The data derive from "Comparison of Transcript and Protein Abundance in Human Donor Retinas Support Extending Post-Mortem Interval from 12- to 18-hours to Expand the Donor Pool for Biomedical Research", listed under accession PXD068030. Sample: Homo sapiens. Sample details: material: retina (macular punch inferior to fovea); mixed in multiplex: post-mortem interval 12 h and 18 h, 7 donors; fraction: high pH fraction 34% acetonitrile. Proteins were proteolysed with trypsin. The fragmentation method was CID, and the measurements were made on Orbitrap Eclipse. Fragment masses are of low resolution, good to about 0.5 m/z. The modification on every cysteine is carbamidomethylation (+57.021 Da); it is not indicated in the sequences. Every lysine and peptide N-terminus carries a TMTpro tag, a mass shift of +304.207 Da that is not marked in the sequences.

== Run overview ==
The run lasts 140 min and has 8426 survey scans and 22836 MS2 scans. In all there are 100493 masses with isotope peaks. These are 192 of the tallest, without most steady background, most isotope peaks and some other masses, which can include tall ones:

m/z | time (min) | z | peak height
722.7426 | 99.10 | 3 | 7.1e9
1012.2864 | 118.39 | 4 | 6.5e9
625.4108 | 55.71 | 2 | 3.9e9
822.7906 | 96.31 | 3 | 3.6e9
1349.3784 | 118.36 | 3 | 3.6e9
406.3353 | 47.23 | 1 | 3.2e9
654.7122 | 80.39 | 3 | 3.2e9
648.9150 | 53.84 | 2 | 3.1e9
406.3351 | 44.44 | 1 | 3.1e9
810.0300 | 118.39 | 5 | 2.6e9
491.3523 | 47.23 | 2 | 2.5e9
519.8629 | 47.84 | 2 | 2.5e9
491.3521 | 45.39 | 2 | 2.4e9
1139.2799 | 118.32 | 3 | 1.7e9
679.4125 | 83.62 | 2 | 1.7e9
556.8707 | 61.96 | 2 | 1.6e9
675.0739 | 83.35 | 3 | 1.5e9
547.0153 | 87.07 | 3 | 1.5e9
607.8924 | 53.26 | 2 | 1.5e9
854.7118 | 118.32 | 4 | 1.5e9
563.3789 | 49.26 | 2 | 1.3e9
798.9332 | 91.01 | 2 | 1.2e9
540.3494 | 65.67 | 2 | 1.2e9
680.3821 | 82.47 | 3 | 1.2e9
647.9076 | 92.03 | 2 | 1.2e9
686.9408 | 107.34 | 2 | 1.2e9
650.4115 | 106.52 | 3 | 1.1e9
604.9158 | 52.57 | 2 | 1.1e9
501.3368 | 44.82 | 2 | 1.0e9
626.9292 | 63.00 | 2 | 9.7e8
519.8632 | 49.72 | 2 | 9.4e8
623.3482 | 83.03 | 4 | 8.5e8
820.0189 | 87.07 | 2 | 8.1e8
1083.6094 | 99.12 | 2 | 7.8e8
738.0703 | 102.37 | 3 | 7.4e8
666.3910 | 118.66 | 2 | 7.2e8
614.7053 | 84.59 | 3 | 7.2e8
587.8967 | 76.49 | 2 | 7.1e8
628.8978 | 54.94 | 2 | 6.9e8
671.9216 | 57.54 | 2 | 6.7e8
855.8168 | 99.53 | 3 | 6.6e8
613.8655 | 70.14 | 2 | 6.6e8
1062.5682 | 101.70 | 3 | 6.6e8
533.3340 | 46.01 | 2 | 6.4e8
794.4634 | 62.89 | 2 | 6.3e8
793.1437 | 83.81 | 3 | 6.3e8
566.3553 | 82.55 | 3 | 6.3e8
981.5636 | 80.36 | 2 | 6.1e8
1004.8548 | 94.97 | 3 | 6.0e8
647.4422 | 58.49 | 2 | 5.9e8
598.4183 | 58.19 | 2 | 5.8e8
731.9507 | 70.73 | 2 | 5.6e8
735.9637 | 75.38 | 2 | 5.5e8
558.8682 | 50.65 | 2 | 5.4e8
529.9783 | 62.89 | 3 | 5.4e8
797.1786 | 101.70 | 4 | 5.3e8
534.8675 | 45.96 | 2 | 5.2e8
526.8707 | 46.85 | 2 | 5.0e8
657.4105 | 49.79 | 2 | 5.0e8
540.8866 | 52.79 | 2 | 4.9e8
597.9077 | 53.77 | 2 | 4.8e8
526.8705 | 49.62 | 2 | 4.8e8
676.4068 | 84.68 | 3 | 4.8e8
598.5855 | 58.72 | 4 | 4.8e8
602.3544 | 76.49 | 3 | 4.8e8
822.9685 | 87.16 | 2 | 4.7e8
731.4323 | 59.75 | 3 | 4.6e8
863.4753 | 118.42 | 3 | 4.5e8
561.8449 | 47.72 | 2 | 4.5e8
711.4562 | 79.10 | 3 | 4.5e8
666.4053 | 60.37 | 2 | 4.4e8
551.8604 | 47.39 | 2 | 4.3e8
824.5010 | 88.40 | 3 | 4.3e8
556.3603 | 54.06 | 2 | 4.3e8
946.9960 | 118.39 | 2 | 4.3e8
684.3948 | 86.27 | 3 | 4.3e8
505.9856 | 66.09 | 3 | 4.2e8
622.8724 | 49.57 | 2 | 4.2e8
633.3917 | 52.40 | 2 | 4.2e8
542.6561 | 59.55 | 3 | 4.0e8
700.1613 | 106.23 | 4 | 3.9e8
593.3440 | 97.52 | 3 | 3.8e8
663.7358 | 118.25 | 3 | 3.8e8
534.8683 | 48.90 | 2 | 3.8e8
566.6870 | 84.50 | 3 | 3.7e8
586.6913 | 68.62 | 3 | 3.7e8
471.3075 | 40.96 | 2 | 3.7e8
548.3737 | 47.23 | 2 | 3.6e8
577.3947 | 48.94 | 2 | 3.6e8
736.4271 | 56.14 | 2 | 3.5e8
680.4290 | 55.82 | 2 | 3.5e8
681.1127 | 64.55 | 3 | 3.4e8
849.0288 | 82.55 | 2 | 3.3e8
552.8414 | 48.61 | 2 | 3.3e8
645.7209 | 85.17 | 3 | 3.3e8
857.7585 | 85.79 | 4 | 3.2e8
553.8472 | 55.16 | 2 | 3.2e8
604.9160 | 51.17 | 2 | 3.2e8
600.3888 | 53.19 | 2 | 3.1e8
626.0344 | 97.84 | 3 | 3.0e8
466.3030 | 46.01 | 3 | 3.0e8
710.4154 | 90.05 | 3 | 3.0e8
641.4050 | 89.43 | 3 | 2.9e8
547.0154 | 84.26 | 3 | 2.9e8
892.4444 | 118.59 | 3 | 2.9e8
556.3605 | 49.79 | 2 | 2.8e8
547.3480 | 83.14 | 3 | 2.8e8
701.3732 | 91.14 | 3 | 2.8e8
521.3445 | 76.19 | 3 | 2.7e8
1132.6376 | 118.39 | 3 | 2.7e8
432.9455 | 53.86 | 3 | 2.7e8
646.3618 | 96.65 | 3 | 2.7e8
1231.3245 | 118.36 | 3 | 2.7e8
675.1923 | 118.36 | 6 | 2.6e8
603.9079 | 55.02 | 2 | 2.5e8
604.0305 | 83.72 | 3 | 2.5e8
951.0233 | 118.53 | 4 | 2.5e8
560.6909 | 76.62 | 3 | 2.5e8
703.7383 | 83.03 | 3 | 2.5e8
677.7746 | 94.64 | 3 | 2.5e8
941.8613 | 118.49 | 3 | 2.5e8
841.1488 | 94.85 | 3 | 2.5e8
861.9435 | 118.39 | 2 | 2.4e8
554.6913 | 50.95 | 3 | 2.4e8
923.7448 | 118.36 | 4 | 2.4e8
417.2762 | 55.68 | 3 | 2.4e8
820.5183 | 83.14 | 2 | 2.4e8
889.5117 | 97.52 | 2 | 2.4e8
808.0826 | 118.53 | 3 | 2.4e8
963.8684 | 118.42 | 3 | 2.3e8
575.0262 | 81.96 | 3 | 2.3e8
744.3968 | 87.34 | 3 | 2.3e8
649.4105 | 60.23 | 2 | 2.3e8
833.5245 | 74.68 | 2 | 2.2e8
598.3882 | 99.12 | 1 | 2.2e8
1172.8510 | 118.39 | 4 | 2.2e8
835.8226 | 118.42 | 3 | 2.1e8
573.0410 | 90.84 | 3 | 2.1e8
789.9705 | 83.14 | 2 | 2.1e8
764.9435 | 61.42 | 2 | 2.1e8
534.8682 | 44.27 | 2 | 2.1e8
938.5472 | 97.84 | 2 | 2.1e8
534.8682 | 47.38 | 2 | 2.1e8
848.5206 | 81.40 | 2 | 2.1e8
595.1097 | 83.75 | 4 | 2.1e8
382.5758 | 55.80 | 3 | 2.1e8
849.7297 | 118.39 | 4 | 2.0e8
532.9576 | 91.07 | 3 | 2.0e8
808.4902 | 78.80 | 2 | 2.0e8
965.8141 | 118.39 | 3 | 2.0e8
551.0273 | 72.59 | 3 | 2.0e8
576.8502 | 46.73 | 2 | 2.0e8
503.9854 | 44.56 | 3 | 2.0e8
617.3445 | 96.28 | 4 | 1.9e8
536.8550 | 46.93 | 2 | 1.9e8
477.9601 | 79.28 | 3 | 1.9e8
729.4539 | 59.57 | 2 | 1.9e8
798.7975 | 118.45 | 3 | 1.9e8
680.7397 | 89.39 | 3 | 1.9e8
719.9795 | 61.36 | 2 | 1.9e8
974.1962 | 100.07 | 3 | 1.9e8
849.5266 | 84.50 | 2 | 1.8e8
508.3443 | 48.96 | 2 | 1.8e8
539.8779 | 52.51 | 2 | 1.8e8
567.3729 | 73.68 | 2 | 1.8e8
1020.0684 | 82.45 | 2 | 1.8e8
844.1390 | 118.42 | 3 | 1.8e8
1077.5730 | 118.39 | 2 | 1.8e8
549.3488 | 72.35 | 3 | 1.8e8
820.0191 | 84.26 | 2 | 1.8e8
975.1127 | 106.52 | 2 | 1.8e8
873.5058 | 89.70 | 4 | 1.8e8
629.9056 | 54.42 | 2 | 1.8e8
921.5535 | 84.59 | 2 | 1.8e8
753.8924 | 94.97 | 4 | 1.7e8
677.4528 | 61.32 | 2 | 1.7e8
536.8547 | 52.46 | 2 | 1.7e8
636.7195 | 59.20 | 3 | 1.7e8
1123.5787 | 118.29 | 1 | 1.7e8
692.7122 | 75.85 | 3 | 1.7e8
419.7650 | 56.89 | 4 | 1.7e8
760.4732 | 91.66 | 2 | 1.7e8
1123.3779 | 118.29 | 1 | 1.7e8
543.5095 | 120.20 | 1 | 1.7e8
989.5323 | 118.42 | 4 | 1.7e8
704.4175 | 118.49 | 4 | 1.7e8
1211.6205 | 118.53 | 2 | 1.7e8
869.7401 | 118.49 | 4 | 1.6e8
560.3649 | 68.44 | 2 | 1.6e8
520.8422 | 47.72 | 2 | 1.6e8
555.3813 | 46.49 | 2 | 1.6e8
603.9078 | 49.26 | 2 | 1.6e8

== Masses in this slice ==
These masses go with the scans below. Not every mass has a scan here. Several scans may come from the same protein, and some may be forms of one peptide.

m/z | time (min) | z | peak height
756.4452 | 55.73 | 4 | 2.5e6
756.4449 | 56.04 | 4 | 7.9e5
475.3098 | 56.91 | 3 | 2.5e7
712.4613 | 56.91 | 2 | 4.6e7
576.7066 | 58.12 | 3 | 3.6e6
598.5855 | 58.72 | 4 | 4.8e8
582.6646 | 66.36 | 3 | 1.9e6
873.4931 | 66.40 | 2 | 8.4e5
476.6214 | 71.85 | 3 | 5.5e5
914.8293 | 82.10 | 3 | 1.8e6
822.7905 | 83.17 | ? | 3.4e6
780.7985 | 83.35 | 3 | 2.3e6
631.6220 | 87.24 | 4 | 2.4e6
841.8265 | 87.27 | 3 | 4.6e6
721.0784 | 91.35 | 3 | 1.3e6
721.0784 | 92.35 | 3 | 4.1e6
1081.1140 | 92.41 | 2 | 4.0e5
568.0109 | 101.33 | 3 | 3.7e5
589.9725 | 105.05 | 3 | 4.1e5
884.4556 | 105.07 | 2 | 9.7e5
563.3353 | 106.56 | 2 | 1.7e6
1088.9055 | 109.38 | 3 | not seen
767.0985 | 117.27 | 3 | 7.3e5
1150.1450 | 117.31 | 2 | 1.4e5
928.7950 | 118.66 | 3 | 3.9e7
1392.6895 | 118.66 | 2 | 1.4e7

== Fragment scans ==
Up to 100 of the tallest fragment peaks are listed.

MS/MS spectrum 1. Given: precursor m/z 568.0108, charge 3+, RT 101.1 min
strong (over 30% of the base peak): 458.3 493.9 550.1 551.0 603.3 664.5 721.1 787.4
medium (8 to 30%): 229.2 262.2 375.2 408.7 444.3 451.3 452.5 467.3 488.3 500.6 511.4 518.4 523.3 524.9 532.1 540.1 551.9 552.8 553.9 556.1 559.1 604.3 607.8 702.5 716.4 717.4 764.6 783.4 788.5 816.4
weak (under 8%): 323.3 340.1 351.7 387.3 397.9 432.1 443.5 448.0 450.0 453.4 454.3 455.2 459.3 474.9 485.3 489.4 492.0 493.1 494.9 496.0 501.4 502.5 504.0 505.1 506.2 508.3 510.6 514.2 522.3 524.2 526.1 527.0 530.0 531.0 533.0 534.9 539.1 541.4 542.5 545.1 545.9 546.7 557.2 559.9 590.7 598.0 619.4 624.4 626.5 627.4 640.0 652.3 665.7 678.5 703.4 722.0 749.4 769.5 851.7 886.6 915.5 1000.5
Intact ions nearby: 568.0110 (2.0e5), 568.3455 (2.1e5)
Peak identities:
  262.2 y(2)
  375.2 y(3)
  488.3 y(4)
  716.4 y(6)
  787.4 y(7)
  886.6 y(8)
  1000.5 y(9)
  500.6 y(9)++
  702.5 b(4)
  816.4 b(5)
  915.5 b(6)
  458.3 b(6)++
  493.9 b(7)++
  607.8 b(9)++
  664.5 b(10)++
  721.1 b(11)++
  764.6 b(12)++
  550.1 y(10)++ or b(8)++
  603.3 y(5) or b(3)
  489.4 y(4) isotope
  703.4 b(4) isotope
  717.4 y(6) isotope
  788.5 y(7) isotope
Interpretation: QGLVNVALDILSR - 0.99

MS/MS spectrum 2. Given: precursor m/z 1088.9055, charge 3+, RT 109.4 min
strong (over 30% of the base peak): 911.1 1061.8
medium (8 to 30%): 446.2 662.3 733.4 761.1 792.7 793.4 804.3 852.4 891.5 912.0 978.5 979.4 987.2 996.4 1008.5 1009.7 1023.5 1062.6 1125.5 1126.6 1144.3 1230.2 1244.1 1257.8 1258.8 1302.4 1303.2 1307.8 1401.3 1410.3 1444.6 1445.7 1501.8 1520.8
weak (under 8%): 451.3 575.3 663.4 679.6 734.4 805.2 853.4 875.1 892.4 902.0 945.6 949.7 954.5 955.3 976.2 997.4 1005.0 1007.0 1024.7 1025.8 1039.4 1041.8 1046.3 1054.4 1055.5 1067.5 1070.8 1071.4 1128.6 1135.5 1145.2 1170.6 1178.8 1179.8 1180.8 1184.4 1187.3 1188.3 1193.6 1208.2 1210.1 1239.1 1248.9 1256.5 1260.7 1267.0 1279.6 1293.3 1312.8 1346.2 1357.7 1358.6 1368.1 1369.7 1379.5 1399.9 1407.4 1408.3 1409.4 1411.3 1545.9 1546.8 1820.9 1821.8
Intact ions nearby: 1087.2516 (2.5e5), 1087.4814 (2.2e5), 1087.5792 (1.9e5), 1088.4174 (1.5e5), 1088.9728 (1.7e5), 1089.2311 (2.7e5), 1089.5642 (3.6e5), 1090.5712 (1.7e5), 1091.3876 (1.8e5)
Peak identities:
  446.2 y(4)
  575.3 y(5)
  662.3 y(6)
  733.4 y(7)
  804.3 y(8)
  891.5 y(9)
  978.5 y(10)
  1125.5 y(11)
  1256.5 y(12)
  1357.7 y(13)
  1444.6 y(14)
  852.4 b(5)
  1008.5 b(7)
  1307.8 b(10)
  1520.8 b(12)
  761.1 b(12)++
  1820.9 b(15)
  911.1 b(15)++
  954.5 b(16)++
  1005.0 b(17)++
  1144.3 b(19)++
  1302.4 b(23)++
  1410.3 b(25)++
  1545.9 b(28)++
  1061.8 b(18)-H2O++
  1257.8 b(22)-H2O++
  1401.3 b(25)-H2O++
  663.4 y(6) isotope
  805.2 y(8) isotope
  853.4 b(5) isotope
  892.4 y(9) isotope
  1009.7 b(7) isotope
  1126.6 y(11) isotope
  1445.7 y(14) isotope
  1821.8 b(15) isotope
Interpretation: LVSTFGVGLENVSNVSTMFSSAASESLAR - 0.90

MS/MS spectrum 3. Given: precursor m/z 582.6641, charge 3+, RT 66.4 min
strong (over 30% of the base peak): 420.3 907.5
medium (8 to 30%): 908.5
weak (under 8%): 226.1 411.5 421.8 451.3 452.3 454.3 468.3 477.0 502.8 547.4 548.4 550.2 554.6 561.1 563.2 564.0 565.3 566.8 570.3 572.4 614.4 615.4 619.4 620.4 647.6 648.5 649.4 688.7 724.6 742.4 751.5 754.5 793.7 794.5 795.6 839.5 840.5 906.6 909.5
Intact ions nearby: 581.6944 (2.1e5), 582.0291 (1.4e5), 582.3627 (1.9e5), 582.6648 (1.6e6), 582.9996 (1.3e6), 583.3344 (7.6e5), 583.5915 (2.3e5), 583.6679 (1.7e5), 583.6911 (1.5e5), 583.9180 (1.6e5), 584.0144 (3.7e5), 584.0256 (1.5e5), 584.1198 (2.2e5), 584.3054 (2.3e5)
Peak identities:
  451.3 y(1)
  226.1 y(1)++
  614.4 y(2)
  839.5 y(4)
  420.3 y(4)++
  794.5 b(3)
  907.5 b(4)
  454.3 b(4)++
  566.8 b(6)++
  648.5 b(7)++
  452.3 y(1) isotope
  615.4 y(2) isotope
  795.6 b(3) isotope
  840.5 y(4) isotope
  908.5 b(4) isotope
Interpretation: YYYIPQYK - 0.99

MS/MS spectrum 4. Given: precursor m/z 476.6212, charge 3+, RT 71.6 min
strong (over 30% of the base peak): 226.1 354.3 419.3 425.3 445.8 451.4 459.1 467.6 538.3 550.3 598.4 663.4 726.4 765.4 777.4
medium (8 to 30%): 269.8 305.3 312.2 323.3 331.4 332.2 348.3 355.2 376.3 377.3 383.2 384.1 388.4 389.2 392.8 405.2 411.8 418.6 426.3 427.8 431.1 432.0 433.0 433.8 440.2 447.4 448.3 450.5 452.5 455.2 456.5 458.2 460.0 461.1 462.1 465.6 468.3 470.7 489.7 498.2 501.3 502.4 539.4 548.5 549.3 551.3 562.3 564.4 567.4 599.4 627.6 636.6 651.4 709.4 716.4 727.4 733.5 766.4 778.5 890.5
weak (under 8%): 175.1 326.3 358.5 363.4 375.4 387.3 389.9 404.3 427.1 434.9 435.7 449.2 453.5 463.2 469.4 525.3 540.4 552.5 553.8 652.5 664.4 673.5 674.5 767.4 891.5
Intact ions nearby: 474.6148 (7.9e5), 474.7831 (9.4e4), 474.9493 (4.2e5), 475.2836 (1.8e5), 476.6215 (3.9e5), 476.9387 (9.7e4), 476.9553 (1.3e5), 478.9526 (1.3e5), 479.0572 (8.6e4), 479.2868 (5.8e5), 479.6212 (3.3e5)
Peak identities:
  175.1 y(1)
  312.2 y(2)
  425.3 y(3)
  538.3 y(4)
  269.8 y(4)++
  651.4 y(5)
  326.3 y(5)++
  765.4 y(6)
  383.2 y(6)++
  419.3 b(1)
  550.3 b(2)
  663.4 b(3)
  777.4 b(4)
  389.2 b(4)++
  890.5 b(5)
  445.8 b(5)++
  502.4 b(6)++
  627.6 b(8)++
  426.3 y(3) isotope
  539.4 y(4) isotope
  551.3 b(2) isotope
  652.5 y(5) isotope
  664.4 b(3) isotope
  766.4 y(6) isotope
  778.5 b(4) isotope
  891.5 b(5) isotope
Interpretation: NMLNLLIHR - 0.99

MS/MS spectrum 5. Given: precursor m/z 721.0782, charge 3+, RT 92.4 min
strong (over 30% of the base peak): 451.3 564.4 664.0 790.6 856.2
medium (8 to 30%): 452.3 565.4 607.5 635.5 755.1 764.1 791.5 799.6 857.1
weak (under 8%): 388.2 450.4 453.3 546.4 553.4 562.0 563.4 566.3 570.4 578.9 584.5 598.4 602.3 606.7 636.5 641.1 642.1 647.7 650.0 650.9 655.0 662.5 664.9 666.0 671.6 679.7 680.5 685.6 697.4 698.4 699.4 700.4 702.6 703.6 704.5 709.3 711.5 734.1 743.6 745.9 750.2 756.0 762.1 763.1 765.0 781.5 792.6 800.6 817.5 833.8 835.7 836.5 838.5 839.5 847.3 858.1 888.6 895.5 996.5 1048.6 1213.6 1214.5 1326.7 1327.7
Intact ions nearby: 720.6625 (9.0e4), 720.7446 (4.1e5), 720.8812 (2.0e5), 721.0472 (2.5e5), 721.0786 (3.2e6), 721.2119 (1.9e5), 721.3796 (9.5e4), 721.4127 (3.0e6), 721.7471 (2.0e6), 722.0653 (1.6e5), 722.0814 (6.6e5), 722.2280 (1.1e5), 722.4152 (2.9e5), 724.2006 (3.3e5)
Peak identities:
  451.3 y(1)
  564.4 y(2)
  635.5 y(3)
  835.7 y(5)
  553.4 b(2)
  838.5 b(5)
  1213.6 b(9)
  607.5 b(9)++
  664.0 b(10)++
  764.1 b(12)++
  799.6 b(13)++
  856.2 b(14)++
  546.4 y(2)-H2O
  704.5 y(4)-H2O
  598.4 b(9)-H2O++
  655.0 b(10)-H2O++
  711.5 b(11)-H2O++
  755.1 b(12)-H2O++
  790.6 b(13)-H2O++
  565.4 y(2) isotope
  636.5 y(3) isotope
  836.5 y(5) isotope
  839.5 b(5) isotope
  1214.5 b(9) isotope
Interpretation: FTN[Deamidated]GLGTCGLLSALK - 0.95

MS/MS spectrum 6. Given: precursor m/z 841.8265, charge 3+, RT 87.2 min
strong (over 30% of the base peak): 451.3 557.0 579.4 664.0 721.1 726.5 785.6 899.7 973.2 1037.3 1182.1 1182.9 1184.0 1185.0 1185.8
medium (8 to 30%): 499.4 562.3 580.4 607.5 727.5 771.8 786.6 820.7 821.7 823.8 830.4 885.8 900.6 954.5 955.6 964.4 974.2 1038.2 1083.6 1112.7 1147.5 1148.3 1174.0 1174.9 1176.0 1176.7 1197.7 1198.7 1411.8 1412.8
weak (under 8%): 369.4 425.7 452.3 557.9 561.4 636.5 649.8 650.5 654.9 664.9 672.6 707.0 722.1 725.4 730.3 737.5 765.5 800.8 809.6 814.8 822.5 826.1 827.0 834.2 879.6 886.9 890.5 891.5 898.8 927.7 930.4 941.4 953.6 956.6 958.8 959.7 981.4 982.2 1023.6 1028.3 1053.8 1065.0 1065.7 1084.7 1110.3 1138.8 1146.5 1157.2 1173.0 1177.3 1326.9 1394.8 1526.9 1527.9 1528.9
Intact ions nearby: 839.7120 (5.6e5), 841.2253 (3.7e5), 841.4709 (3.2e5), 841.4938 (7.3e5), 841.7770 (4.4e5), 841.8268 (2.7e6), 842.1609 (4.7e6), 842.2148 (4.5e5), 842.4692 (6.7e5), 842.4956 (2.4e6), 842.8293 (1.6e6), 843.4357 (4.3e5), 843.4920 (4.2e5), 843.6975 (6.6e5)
Peak identities:
  451.3 y(1)
  579.4 y(2)
  726.5 y(3)
  954.5 y(5)
  1083.6 y(6)
  1197.7 y(7)
  1411.8 y(9)
  1526.9 y(10)
  737.5 b(1)
  369.4 b(1)++
  499.4 b(3)++
  1112.7 b(4)
  557.0 b(4)++
  607.5 b(5)++
  1326.9 b(6)
  664.0 b(6)++
  721.1 b(7)++
  785.6 b(8)++
  899.7 b(10)++
  973.2 b(11)++
  1037.3 b(12)++
  561.4 y(2)-H2O
  562.3 y(2)-NH3
  1394.8 y(9)-NH3
  452.3 y(1) isotope
  580.4 y(2) isotope
  727.5 y(3) isotope
  955.6 y(5) isotope
  1198.7 y(7) isotope
  1412.8 y(9) isotope
  1527.9 y(10) isotope
Interpretation: KLFDTLNEDLFQK - 0.99

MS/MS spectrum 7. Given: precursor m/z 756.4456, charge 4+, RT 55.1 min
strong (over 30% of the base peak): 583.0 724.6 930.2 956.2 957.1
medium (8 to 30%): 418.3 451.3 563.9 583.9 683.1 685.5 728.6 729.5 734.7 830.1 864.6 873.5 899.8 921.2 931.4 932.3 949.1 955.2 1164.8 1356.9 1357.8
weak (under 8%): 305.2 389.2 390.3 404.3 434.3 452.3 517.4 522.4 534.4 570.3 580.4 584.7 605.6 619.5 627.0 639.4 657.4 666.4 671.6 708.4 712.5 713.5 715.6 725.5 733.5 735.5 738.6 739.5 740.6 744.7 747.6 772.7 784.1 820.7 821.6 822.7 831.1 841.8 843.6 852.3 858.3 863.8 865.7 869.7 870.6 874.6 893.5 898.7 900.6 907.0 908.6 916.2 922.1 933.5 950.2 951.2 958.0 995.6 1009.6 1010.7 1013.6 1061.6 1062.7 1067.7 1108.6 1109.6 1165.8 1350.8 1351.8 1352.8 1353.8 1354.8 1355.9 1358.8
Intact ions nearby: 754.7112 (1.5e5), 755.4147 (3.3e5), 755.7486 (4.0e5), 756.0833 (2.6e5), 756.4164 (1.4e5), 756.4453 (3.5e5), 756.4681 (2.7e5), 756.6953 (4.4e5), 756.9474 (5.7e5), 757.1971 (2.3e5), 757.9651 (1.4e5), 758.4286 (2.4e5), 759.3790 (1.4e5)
Peak identities:
  451.3 y(1)
  1067.7 y(4)
  1164.8 y(5)
  583.0 y(5)++
  683.1 y(7)++
  740.6 y(8)++
  784.1 y(9)++
  949.1 y(12)++
  1013.6 y(13)++
  563.9 b(4)++
  830.1 b(9)++
  873.5 b(10)++
  930.2 b(11)++
  864.6 b(10)-H2O++
  921.2 b(11)-H2O++
  1165.8 y(5) isotope
Interpretation: FKLESQDSDSIPPSKK - 0.99

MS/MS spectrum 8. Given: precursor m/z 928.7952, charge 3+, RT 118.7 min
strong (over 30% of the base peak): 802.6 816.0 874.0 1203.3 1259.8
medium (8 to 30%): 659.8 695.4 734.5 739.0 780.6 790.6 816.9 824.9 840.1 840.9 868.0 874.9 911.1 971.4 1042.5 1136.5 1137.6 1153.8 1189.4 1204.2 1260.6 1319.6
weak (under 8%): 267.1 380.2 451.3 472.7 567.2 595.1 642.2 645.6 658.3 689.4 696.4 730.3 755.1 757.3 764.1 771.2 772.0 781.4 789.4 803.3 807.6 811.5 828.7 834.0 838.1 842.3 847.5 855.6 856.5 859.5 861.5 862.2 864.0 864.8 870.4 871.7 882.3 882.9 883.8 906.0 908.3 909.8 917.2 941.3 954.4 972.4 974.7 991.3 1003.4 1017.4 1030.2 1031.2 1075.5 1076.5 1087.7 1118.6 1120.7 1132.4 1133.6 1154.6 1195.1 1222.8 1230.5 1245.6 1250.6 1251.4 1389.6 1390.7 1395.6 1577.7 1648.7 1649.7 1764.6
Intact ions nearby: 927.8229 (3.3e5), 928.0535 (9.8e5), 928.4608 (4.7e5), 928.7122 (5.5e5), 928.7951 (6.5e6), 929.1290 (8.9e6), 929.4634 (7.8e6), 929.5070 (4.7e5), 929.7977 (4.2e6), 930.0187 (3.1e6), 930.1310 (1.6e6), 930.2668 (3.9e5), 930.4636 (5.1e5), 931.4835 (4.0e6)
Peak identities:
  267.1 y(2)
  380.2 y(3)
  811.5 y(7)
  1136.5 y(10)
  1395.6 y(13)
  734.5 b(3)
  1075.5 b(6)
  659.8 b(8)++
  1389.6 b(9)
  695.4 b(9)++
  739.0 b(10)++
  1577.7 b(11)
  789.4 b(11)++
  1648.7 b(12)
  824.9 b(12)++
  1153.8 b(18)++
  1203.3 b(19)++
  1259.8 b(20)++
  1118.6 y(10)-H2O
  780.6 b(11)-H2O++
  816.0 b(12)-H2O++
  1076.5 b(6) isotope
  1137.6 y(10) isotope
  1390.7 b(9) isotope
  1649.7 b(12) isotope
Interpretation: WENPLMGWASTADPLSNMVLTF - 0.90

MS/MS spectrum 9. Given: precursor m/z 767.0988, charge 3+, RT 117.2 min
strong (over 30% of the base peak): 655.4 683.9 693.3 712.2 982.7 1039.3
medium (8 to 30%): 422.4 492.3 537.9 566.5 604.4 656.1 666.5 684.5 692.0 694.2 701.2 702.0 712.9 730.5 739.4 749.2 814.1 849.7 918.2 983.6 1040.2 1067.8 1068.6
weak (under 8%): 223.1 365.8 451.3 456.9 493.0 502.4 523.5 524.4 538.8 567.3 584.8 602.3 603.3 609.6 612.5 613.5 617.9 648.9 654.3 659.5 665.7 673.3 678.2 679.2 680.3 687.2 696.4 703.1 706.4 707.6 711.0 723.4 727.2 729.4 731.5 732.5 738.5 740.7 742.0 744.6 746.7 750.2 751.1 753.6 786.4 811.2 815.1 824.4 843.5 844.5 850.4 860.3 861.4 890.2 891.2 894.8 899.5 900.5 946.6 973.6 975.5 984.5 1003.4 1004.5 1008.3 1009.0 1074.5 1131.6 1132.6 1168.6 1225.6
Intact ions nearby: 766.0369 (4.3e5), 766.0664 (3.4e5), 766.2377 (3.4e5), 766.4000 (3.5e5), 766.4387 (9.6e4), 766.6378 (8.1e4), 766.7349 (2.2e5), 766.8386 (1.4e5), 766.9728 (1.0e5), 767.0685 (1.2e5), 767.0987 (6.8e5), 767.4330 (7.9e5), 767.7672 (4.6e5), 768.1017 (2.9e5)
Peak identities:
  223.1 y(2)
  602.3 y(5)
  673.3 y(6)
  786.4 y(7)
  899.5 y(8)
  1168.6 y(11)
  1225.6 y(12)
  613.5 y(12)++
  648.9 y(13)++
  659.5 b(4)
  730.5 b(5)
  843.5 b(6)
  422.4 b(6)++
  1074.5 b(8)
  537.9 b(8)++
  1131.6 b(9)
  566.5 b(9)++
  701.2 b(12)++
  814.1 b(14)++
  849.7 b(15)++
  918.2 b(16)++
  982.7 b(17)++
  1039.3 b(18)++
  1067.8 b(19)++
  604.4 y(12)-H2O++
  692.0 b(12)-H2O++
  731.5 b(5) isotope
  844.5 b(6) isotope
  1132.6 b(9) isotope
Interpretation: GLIAAICAGPTALLAHEIGF - 0.99

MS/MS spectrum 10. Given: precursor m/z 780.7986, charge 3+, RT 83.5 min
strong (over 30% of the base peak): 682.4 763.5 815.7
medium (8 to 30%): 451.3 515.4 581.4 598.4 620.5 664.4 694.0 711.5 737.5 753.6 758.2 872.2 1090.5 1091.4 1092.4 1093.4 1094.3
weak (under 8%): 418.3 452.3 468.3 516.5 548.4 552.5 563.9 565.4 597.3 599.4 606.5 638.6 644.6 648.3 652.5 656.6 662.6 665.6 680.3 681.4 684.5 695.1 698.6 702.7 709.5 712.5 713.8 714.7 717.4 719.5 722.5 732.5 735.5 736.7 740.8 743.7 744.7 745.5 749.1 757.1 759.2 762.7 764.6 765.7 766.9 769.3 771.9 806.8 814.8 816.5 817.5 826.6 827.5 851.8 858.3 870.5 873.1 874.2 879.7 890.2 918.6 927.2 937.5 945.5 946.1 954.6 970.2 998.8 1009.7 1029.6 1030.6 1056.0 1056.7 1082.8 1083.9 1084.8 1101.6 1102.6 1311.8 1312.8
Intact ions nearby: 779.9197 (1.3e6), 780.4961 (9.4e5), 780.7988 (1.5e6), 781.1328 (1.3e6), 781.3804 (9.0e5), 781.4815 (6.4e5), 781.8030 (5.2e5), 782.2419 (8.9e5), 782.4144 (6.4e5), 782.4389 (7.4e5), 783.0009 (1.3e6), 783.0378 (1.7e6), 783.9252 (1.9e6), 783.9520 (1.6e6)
Peak identities:
  451.3 y(1)
  598.4 y(2)
  711.5 y(3)
  826.6 y(4)
  954.6 y(5)
  1101.6 y(6)
  1311.8 y(8)
  737.5 b(1)
  1029.6 b(3)
  515.4 b(3)++
  620.5 b(5)++
  694.0 b(6)++
  758.2 b(7)++
  815.7 b(8)++
  872.2 b(9)++
  581.4 y(2)-NH3
  709.5 a(1)
  452.3 y(1) isotope
  599.4 y(2) isotope
  712.5 y(3) isotope
  827.5 y(4) isotope
  1030.6 b(3) isotope
  1102.6 y(6) isotope
  1312.8 y(8) isotope
Interpretation: KYEPIFQDIFK - 0.99

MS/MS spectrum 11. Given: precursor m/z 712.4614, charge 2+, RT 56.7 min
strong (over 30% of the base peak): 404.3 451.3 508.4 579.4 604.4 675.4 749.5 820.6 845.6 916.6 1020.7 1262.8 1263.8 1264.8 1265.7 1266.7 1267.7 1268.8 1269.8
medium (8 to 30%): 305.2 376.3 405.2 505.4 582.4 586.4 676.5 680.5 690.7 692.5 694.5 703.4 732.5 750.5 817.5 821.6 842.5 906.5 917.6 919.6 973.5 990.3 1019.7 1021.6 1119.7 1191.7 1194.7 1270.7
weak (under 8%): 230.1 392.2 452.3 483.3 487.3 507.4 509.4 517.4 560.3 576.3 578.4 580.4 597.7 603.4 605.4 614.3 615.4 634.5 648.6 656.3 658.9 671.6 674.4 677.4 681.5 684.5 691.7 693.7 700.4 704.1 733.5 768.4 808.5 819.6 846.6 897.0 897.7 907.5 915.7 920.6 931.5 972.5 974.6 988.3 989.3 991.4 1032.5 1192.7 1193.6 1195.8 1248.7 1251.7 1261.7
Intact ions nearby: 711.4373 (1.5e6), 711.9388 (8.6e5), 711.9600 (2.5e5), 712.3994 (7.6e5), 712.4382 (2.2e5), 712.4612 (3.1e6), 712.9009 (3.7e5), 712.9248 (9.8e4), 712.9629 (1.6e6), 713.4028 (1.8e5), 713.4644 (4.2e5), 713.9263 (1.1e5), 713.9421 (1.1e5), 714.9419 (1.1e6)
Peak identities:
  451.3 y(1)
  508.4 y(2)
  579.4 y(3)
  692.5 y(4)
  749.5 y(5)
  820.6 y(6)
  919.6 y(7)
  1020.7 y(8)
  404.3 b(1)
  505.4 b(2)
  604.4 b(3)
  675.4 b(4)
  732.5 b(5)
  845.6 b(6)
  916.6 b(7)
  973.5 b(8)
  674.4 y(4)-H2O
  487.3 b(2)-H2O
  586.4 b(3)-H2O
  376.3 a(1)
  576.3 a(3)
  817.5 a(6)
  703.4 prec-H2O++
  405.2 b(1) isotope
  452.3 y(1) isotope
  509.4 y(2) isotope
  580.4 y(3) isotope
  605.4 b(3) isotope
  676.5 b(4) isotope
  693.7 y(4) isotope
  733.5 b(5) isotope
  750.5 y(5) isotope
  821.6 y(6) isotope
  846.6 b(6) isotope
  917.6 b(7) isotope
  920.6 y(7) isotope
  974.6 b(8) isotope
  1021.6 y(8) isotope
Interpretation: VTVAGLAGK - 0.99

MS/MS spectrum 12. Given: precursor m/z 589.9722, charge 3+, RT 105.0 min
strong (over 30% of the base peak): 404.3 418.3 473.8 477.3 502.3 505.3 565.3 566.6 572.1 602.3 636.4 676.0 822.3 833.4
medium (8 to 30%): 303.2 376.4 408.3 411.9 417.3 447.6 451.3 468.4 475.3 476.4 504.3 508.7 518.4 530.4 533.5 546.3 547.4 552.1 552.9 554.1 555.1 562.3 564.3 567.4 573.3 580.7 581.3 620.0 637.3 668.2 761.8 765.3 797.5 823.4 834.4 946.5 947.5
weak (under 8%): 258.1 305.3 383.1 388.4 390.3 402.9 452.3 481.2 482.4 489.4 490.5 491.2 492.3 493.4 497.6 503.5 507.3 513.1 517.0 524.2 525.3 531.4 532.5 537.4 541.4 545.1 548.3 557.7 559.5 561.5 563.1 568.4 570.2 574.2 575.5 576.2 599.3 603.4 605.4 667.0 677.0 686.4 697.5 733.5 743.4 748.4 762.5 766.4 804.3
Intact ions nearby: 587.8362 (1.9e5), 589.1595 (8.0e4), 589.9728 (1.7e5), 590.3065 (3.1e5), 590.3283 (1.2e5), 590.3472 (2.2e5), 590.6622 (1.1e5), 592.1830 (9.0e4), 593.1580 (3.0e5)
Peak identities:
  303.2 y(3)
  418.3 y(4)
  565.3 y(5)
  636.4 y(6)
  765.3 y(7)
  822.3 y(8)
  411.9 y(8)++
  468.4 y(9)++
  599.3 b(2)
  686.4 b(3)
  833.4 b(4)
  946.5 b(5)
  502.3 b(6)++
  566.6 b(7)++
  602.3 b(8)++
  676.0 b(9)++
  797.5 b(12)++
  581.3 b(2)-H2O
  637.3 y(6) isotope
  766.4 y(7) isotope
  823.4 y(8) isotope
  834.4 b(4) isotope
  947.5 b(5) isotope
Interpretation: FFSFLGEAFDGAR - 0.99

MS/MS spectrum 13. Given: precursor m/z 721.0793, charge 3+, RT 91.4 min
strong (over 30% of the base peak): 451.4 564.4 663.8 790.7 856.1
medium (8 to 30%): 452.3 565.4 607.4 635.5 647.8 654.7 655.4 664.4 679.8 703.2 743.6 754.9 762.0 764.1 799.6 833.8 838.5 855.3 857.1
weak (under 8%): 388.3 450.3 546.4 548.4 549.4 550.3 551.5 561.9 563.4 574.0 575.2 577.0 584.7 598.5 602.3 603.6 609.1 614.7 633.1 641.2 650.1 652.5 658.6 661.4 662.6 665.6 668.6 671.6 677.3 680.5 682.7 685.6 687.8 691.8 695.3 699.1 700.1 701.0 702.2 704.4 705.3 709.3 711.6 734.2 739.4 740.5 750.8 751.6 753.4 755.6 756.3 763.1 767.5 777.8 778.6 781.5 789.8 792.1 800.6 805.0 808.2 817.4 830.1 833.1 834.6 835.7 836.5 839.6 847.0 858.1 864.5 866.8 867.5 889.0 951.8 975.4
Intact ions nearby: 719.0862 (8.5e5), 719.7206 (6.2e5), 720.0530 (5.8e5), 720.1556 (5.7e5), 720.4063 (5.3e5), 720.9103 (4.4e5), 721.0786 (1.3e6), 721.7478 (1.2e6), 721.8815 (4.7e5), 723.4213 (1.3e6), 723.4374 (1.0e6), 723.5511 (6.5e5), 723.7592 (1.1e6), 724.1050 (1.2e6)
Same precursor as scan 5. Shared peaks include scan 5's b(10)++, b(12)++, b(13)++, b(14)++, y(1), y(2), y(3) and y(5).
Peak identities:
  451.4 y(1)
  564.4 y(2)
  635.5 y(3)
  835.7 y(5)
  838.5 b(5)
  607.4 b(9)++
  663.8 b(10)++
  764.1 b(12)++
  799.6 b(13)++
  856.1 b(14)++
  790.7 b(13)-H2O++
  565.4 y(2) isotope
  839.6 b(5) isotope
Interpretation: FTN[Deamidated]GLGTCGLLSALK - 0.95

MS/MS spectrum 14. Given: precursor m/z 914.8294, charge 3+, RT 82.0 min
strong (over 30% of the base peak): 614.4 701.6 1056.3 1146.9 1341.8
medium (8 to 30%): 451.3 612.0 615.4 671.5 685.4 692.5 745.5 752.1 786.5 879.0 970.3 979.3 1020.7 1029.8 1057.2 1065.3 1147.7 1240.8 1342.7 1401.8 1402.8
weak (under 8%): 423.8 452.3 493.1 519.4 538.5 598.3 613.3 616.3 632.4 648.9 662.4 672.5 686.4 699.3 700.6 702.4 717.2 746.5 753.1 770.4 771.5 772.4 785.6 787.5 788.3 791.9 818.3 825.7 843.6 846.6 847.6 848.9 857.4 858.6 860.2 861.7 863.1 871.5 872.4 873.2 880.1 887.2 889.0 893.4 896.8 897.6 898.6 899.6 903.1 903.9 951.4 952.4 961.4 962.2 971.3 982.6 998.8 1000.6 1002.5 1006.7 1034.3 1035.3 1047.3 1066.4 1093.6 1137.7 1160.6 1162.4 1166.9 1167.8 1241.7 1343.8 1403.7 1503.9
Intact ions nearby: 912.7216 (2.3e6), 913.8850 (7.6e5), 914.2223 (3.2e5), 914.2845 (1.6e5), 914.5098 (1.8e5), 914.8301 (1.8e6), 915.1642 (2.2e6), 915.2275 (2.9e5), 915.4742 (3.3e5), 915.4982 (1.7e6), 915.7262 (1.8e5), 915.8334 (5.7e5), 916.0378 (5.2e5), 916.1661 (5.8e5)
Peak identities:
  451.3 y(1)
  614.4 y(2)
  685.4 y(3)
  786.5 y(4)
  899.6 y(5)
  1000.6 y(6)
  1401.8 y(10)
  701.6 y(10)++
  752.1 y(11)++
  519.4 b(2)
  632.4 b(3)
  745.5 b(4)
  846.6 b(5)
  1006.7 b(6)
  1093.6 b(7)
  1240.8 b(8)
  1341.8 b(9)
  671.5 b(9)++
  979.3 b(15)++
  1029.8 b(16)++
  1065.3 b(17)++
  1146.9 b(18)++
  692.5 y(10)-H2O++
  970.3 b(15)-H2O++
  1020.7 b(16)-H2O++
  1056.3 y(16)++ or b(17)-H2O++
  452.3 y(1) isotope
  615.4 y(2) isotope
  686.4 y(3) isotope
  746.5 b(4) isotope
  787.5 y(4) isotope
  847.6 b(5) isotope
  1241.7 b(8) isotope
  1342.7 b(9) isotope
  1402.8 y(10) isotope
Interpretation: TIIITCSFTPGSCTLTAYK - 0.99

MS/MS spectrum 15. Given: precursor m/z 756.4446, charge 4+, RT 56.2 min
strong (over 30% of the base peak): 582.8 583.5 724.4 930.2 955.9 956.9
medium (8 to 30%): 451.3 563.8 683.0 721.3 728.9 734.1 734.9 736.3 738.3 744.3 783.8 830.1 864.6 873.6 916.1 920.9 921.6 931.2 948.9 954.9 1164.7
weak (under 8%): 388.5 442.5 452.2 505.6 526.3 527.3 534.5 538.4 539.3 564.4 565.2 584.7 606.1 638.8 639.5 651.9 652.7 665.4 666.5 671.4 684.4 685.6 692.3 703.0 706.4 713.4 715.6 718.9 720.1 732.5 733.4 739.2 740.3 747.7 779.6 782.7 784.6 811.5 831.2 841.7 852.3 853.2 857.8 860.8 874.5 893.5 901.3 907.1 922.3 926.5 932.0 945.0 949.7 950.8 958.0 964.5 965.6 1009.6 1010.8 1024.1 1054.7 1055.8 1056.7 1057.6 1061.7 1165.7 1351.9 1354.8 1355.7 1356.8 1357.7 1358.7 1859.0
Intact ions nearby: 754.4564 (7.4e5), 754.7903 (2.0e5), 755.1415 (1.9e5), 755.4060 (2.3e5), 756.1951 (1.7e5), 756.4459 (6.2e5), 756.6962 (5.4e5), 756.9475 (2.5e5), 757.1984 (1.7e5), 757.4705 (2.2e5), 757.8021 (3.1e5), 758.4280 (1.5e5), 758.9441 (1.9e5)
The same precursor as scan 7. Shared peaks include that scan's b(10)++, b(11)++, y(1), y(5), y(5)++, y(7)++, y(9)++ and y(12)++.
Peak identities:
  451.3 y(1)
  1164.7 y(5)
  582.8 y(5)++
  683.0 y(7)++
  783.8 y(9)++
  841.7 y(10)++
  948.9 y(12)++
  563.8 b(4)++
  728.9 b(7)++
  830.1 b(9)++
  873.6 b(10)++
  1859.0 b(11)
  930.2 b(11)++
  864.6 b(10)-H2O++
  920.9 b(11)-H2O++
  1165.7 y(5) isotope
Interpretation: FKLESQDSDSIPPSKK - 0.99

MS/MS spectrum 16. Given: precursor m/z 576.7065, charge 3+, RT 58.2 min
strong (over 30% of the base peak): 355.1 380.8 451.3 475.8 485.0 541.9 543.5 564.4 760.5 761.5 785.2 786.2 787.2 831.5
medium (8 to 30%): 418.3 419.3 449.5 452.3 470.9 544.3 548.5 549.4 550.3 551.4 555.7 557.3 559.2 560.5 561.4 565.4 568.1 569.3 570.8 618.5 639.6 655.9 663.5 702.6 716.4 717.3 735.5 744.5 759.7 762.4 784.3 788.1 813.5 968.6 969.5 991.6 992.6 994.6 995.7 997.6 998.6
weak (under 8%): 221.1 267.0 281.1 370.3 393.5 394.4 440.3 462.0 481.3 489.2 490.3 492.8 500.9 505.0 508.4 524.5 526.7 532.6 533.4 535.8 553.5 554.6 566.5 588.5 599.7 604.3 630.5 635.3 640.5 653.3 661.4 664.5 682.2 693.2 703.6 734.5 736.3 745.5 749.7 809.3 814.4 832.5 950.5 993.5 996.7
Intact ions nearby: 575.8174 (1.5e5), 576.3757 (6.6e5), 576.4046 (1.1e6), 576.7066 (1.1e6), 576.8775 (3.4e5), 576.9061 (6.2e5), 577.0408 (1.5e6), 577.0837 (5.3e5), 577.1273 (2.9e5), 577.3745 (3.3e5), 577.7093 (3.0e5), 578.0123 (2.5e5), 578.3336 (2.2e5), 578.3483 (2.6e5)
Peak identities:
  451.3 y(1)
  564.4 y(2)
  663.5 y(3)
  760.5 y(4)
  449.5 y(5)++
  492.8 y(6)++
  655.9 y(10)++
  418.3 b(1)
  588.5 b(3)
  744.5 b(5)
  831.5 b(6)
  968.6 b(7)
  485.0 b(7)++
  639.6 b(10)++
  618.5 y(9)-H2O++
  813.5 b(6)-H2O
  475.8 b(7)-H2O++
  380.8 y(4)++ or y(8)+++
  452.3 y(1) isotope
  745.5 b(5) isotope
  761.5 y(4) isotope
  814.4 b(6)-H2O isotope
  832.5 b(6) isotope
  969.5 b(7) isotope
Interpretation: IGLGVSHPVLK - 0.99

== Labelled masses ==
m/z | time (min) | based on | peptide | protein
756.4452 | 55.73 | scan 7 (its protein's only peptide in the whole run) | FKLESQDSDSIPPSKK | PDC (rests on one peptide)
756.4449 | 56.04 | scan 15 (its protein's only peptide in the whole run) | FKLESQDSDSIPPSKK | PDC (rests on one peptide)
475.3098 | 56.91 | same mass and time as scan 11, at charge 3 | VTVAGLAGK | PARK7
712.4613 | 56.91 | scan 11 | VTVAGLAGK | PARK7
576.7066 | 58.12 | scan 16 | IGLGVSHPVLK | UQCRC2
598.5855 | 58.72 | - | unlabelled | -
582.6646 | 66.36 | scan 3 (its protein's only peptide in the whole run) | YYYIPQYK | NDUFAF2 (rests on one peptide)
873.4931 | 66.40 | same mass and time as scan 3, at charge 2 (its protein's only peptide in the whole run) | YYYIPQYK | NDUFAF2 (rests on one peptide)
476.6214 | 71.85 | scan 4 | NMLNLLIHR | PRPF8
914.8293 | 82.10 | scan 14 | TIIITCSFTPGSCTLTAYK | PRPF8
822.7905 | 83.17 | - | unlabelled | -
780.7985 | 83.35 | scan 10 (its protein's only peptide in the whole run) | KYEPIFQDIFK | RBL2 (rests on one peptide)
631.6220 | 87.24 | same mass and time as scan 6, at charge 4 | KLFDTLNEDLFQK | HSPA13
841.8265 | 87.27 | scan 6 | KLFDTLNEDLFQK | HSPA13
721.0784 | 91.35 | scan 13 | FTN[Deamidated]GLGTCGLLSALK | COG7
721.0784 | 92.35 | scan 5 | FTN[Deamidated]GLGTCGLLSALK | COG7
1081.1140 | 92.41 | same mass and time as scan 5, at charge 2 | FTN[Deamidated]GLGTCGLLSALK | COG7
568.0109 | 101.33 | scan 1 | QGLVNVALDILSR | TRRAP
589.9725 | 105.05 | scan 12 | FFSFLGEAFDGAR | SAA1 (or a close relative)
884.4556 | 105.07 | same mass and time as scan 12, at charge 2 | FFSFLGEAFDGAR | SAA1 (or a close relative)
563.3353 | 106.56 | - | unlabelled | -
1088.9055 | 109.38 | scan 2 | LVSTFGVGLENVSNVSTMFSSAASESLAR | TRRAP
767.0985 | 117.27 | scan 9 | GLIAAICAGPTALLAHEIGF | PARK7
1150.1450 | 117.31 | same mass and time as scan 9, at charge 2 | GLIAAICAGPTALLAHEIGF | PARK7
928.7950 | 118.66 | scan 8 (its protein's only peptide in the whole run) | WENPLMGWASTADPLSNMVLTF | NDUFS4 (rests on one peptide)
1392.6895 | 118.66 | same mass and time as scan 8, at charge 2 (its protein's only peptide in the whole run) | WENPLMGWASTADPLSNMVLTF | NDUFS4 (rests on one peptide)

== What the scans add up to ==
- Scans 1 and 2: 2 peptides of Transformation/transcription domain-associated protein (TRRAP, Q9Y4A5). These scans cover residues 3051-3063 and 3374-3402 of its 3859 residues.
- Scans 4 and 14: 2 peptides of Pre-mRNA-processing-splicing factor 8 (PRPF8, Q6P2Q9). These scans cover residues 502-510 and 2211-2229 of its 2335 residues.
- Scans 9 and 11: 2 peptides of Parkinson disease protein 7 (PARK7, Q99497). These scans cover residues 33-41 and 100-119 of its 189 residues.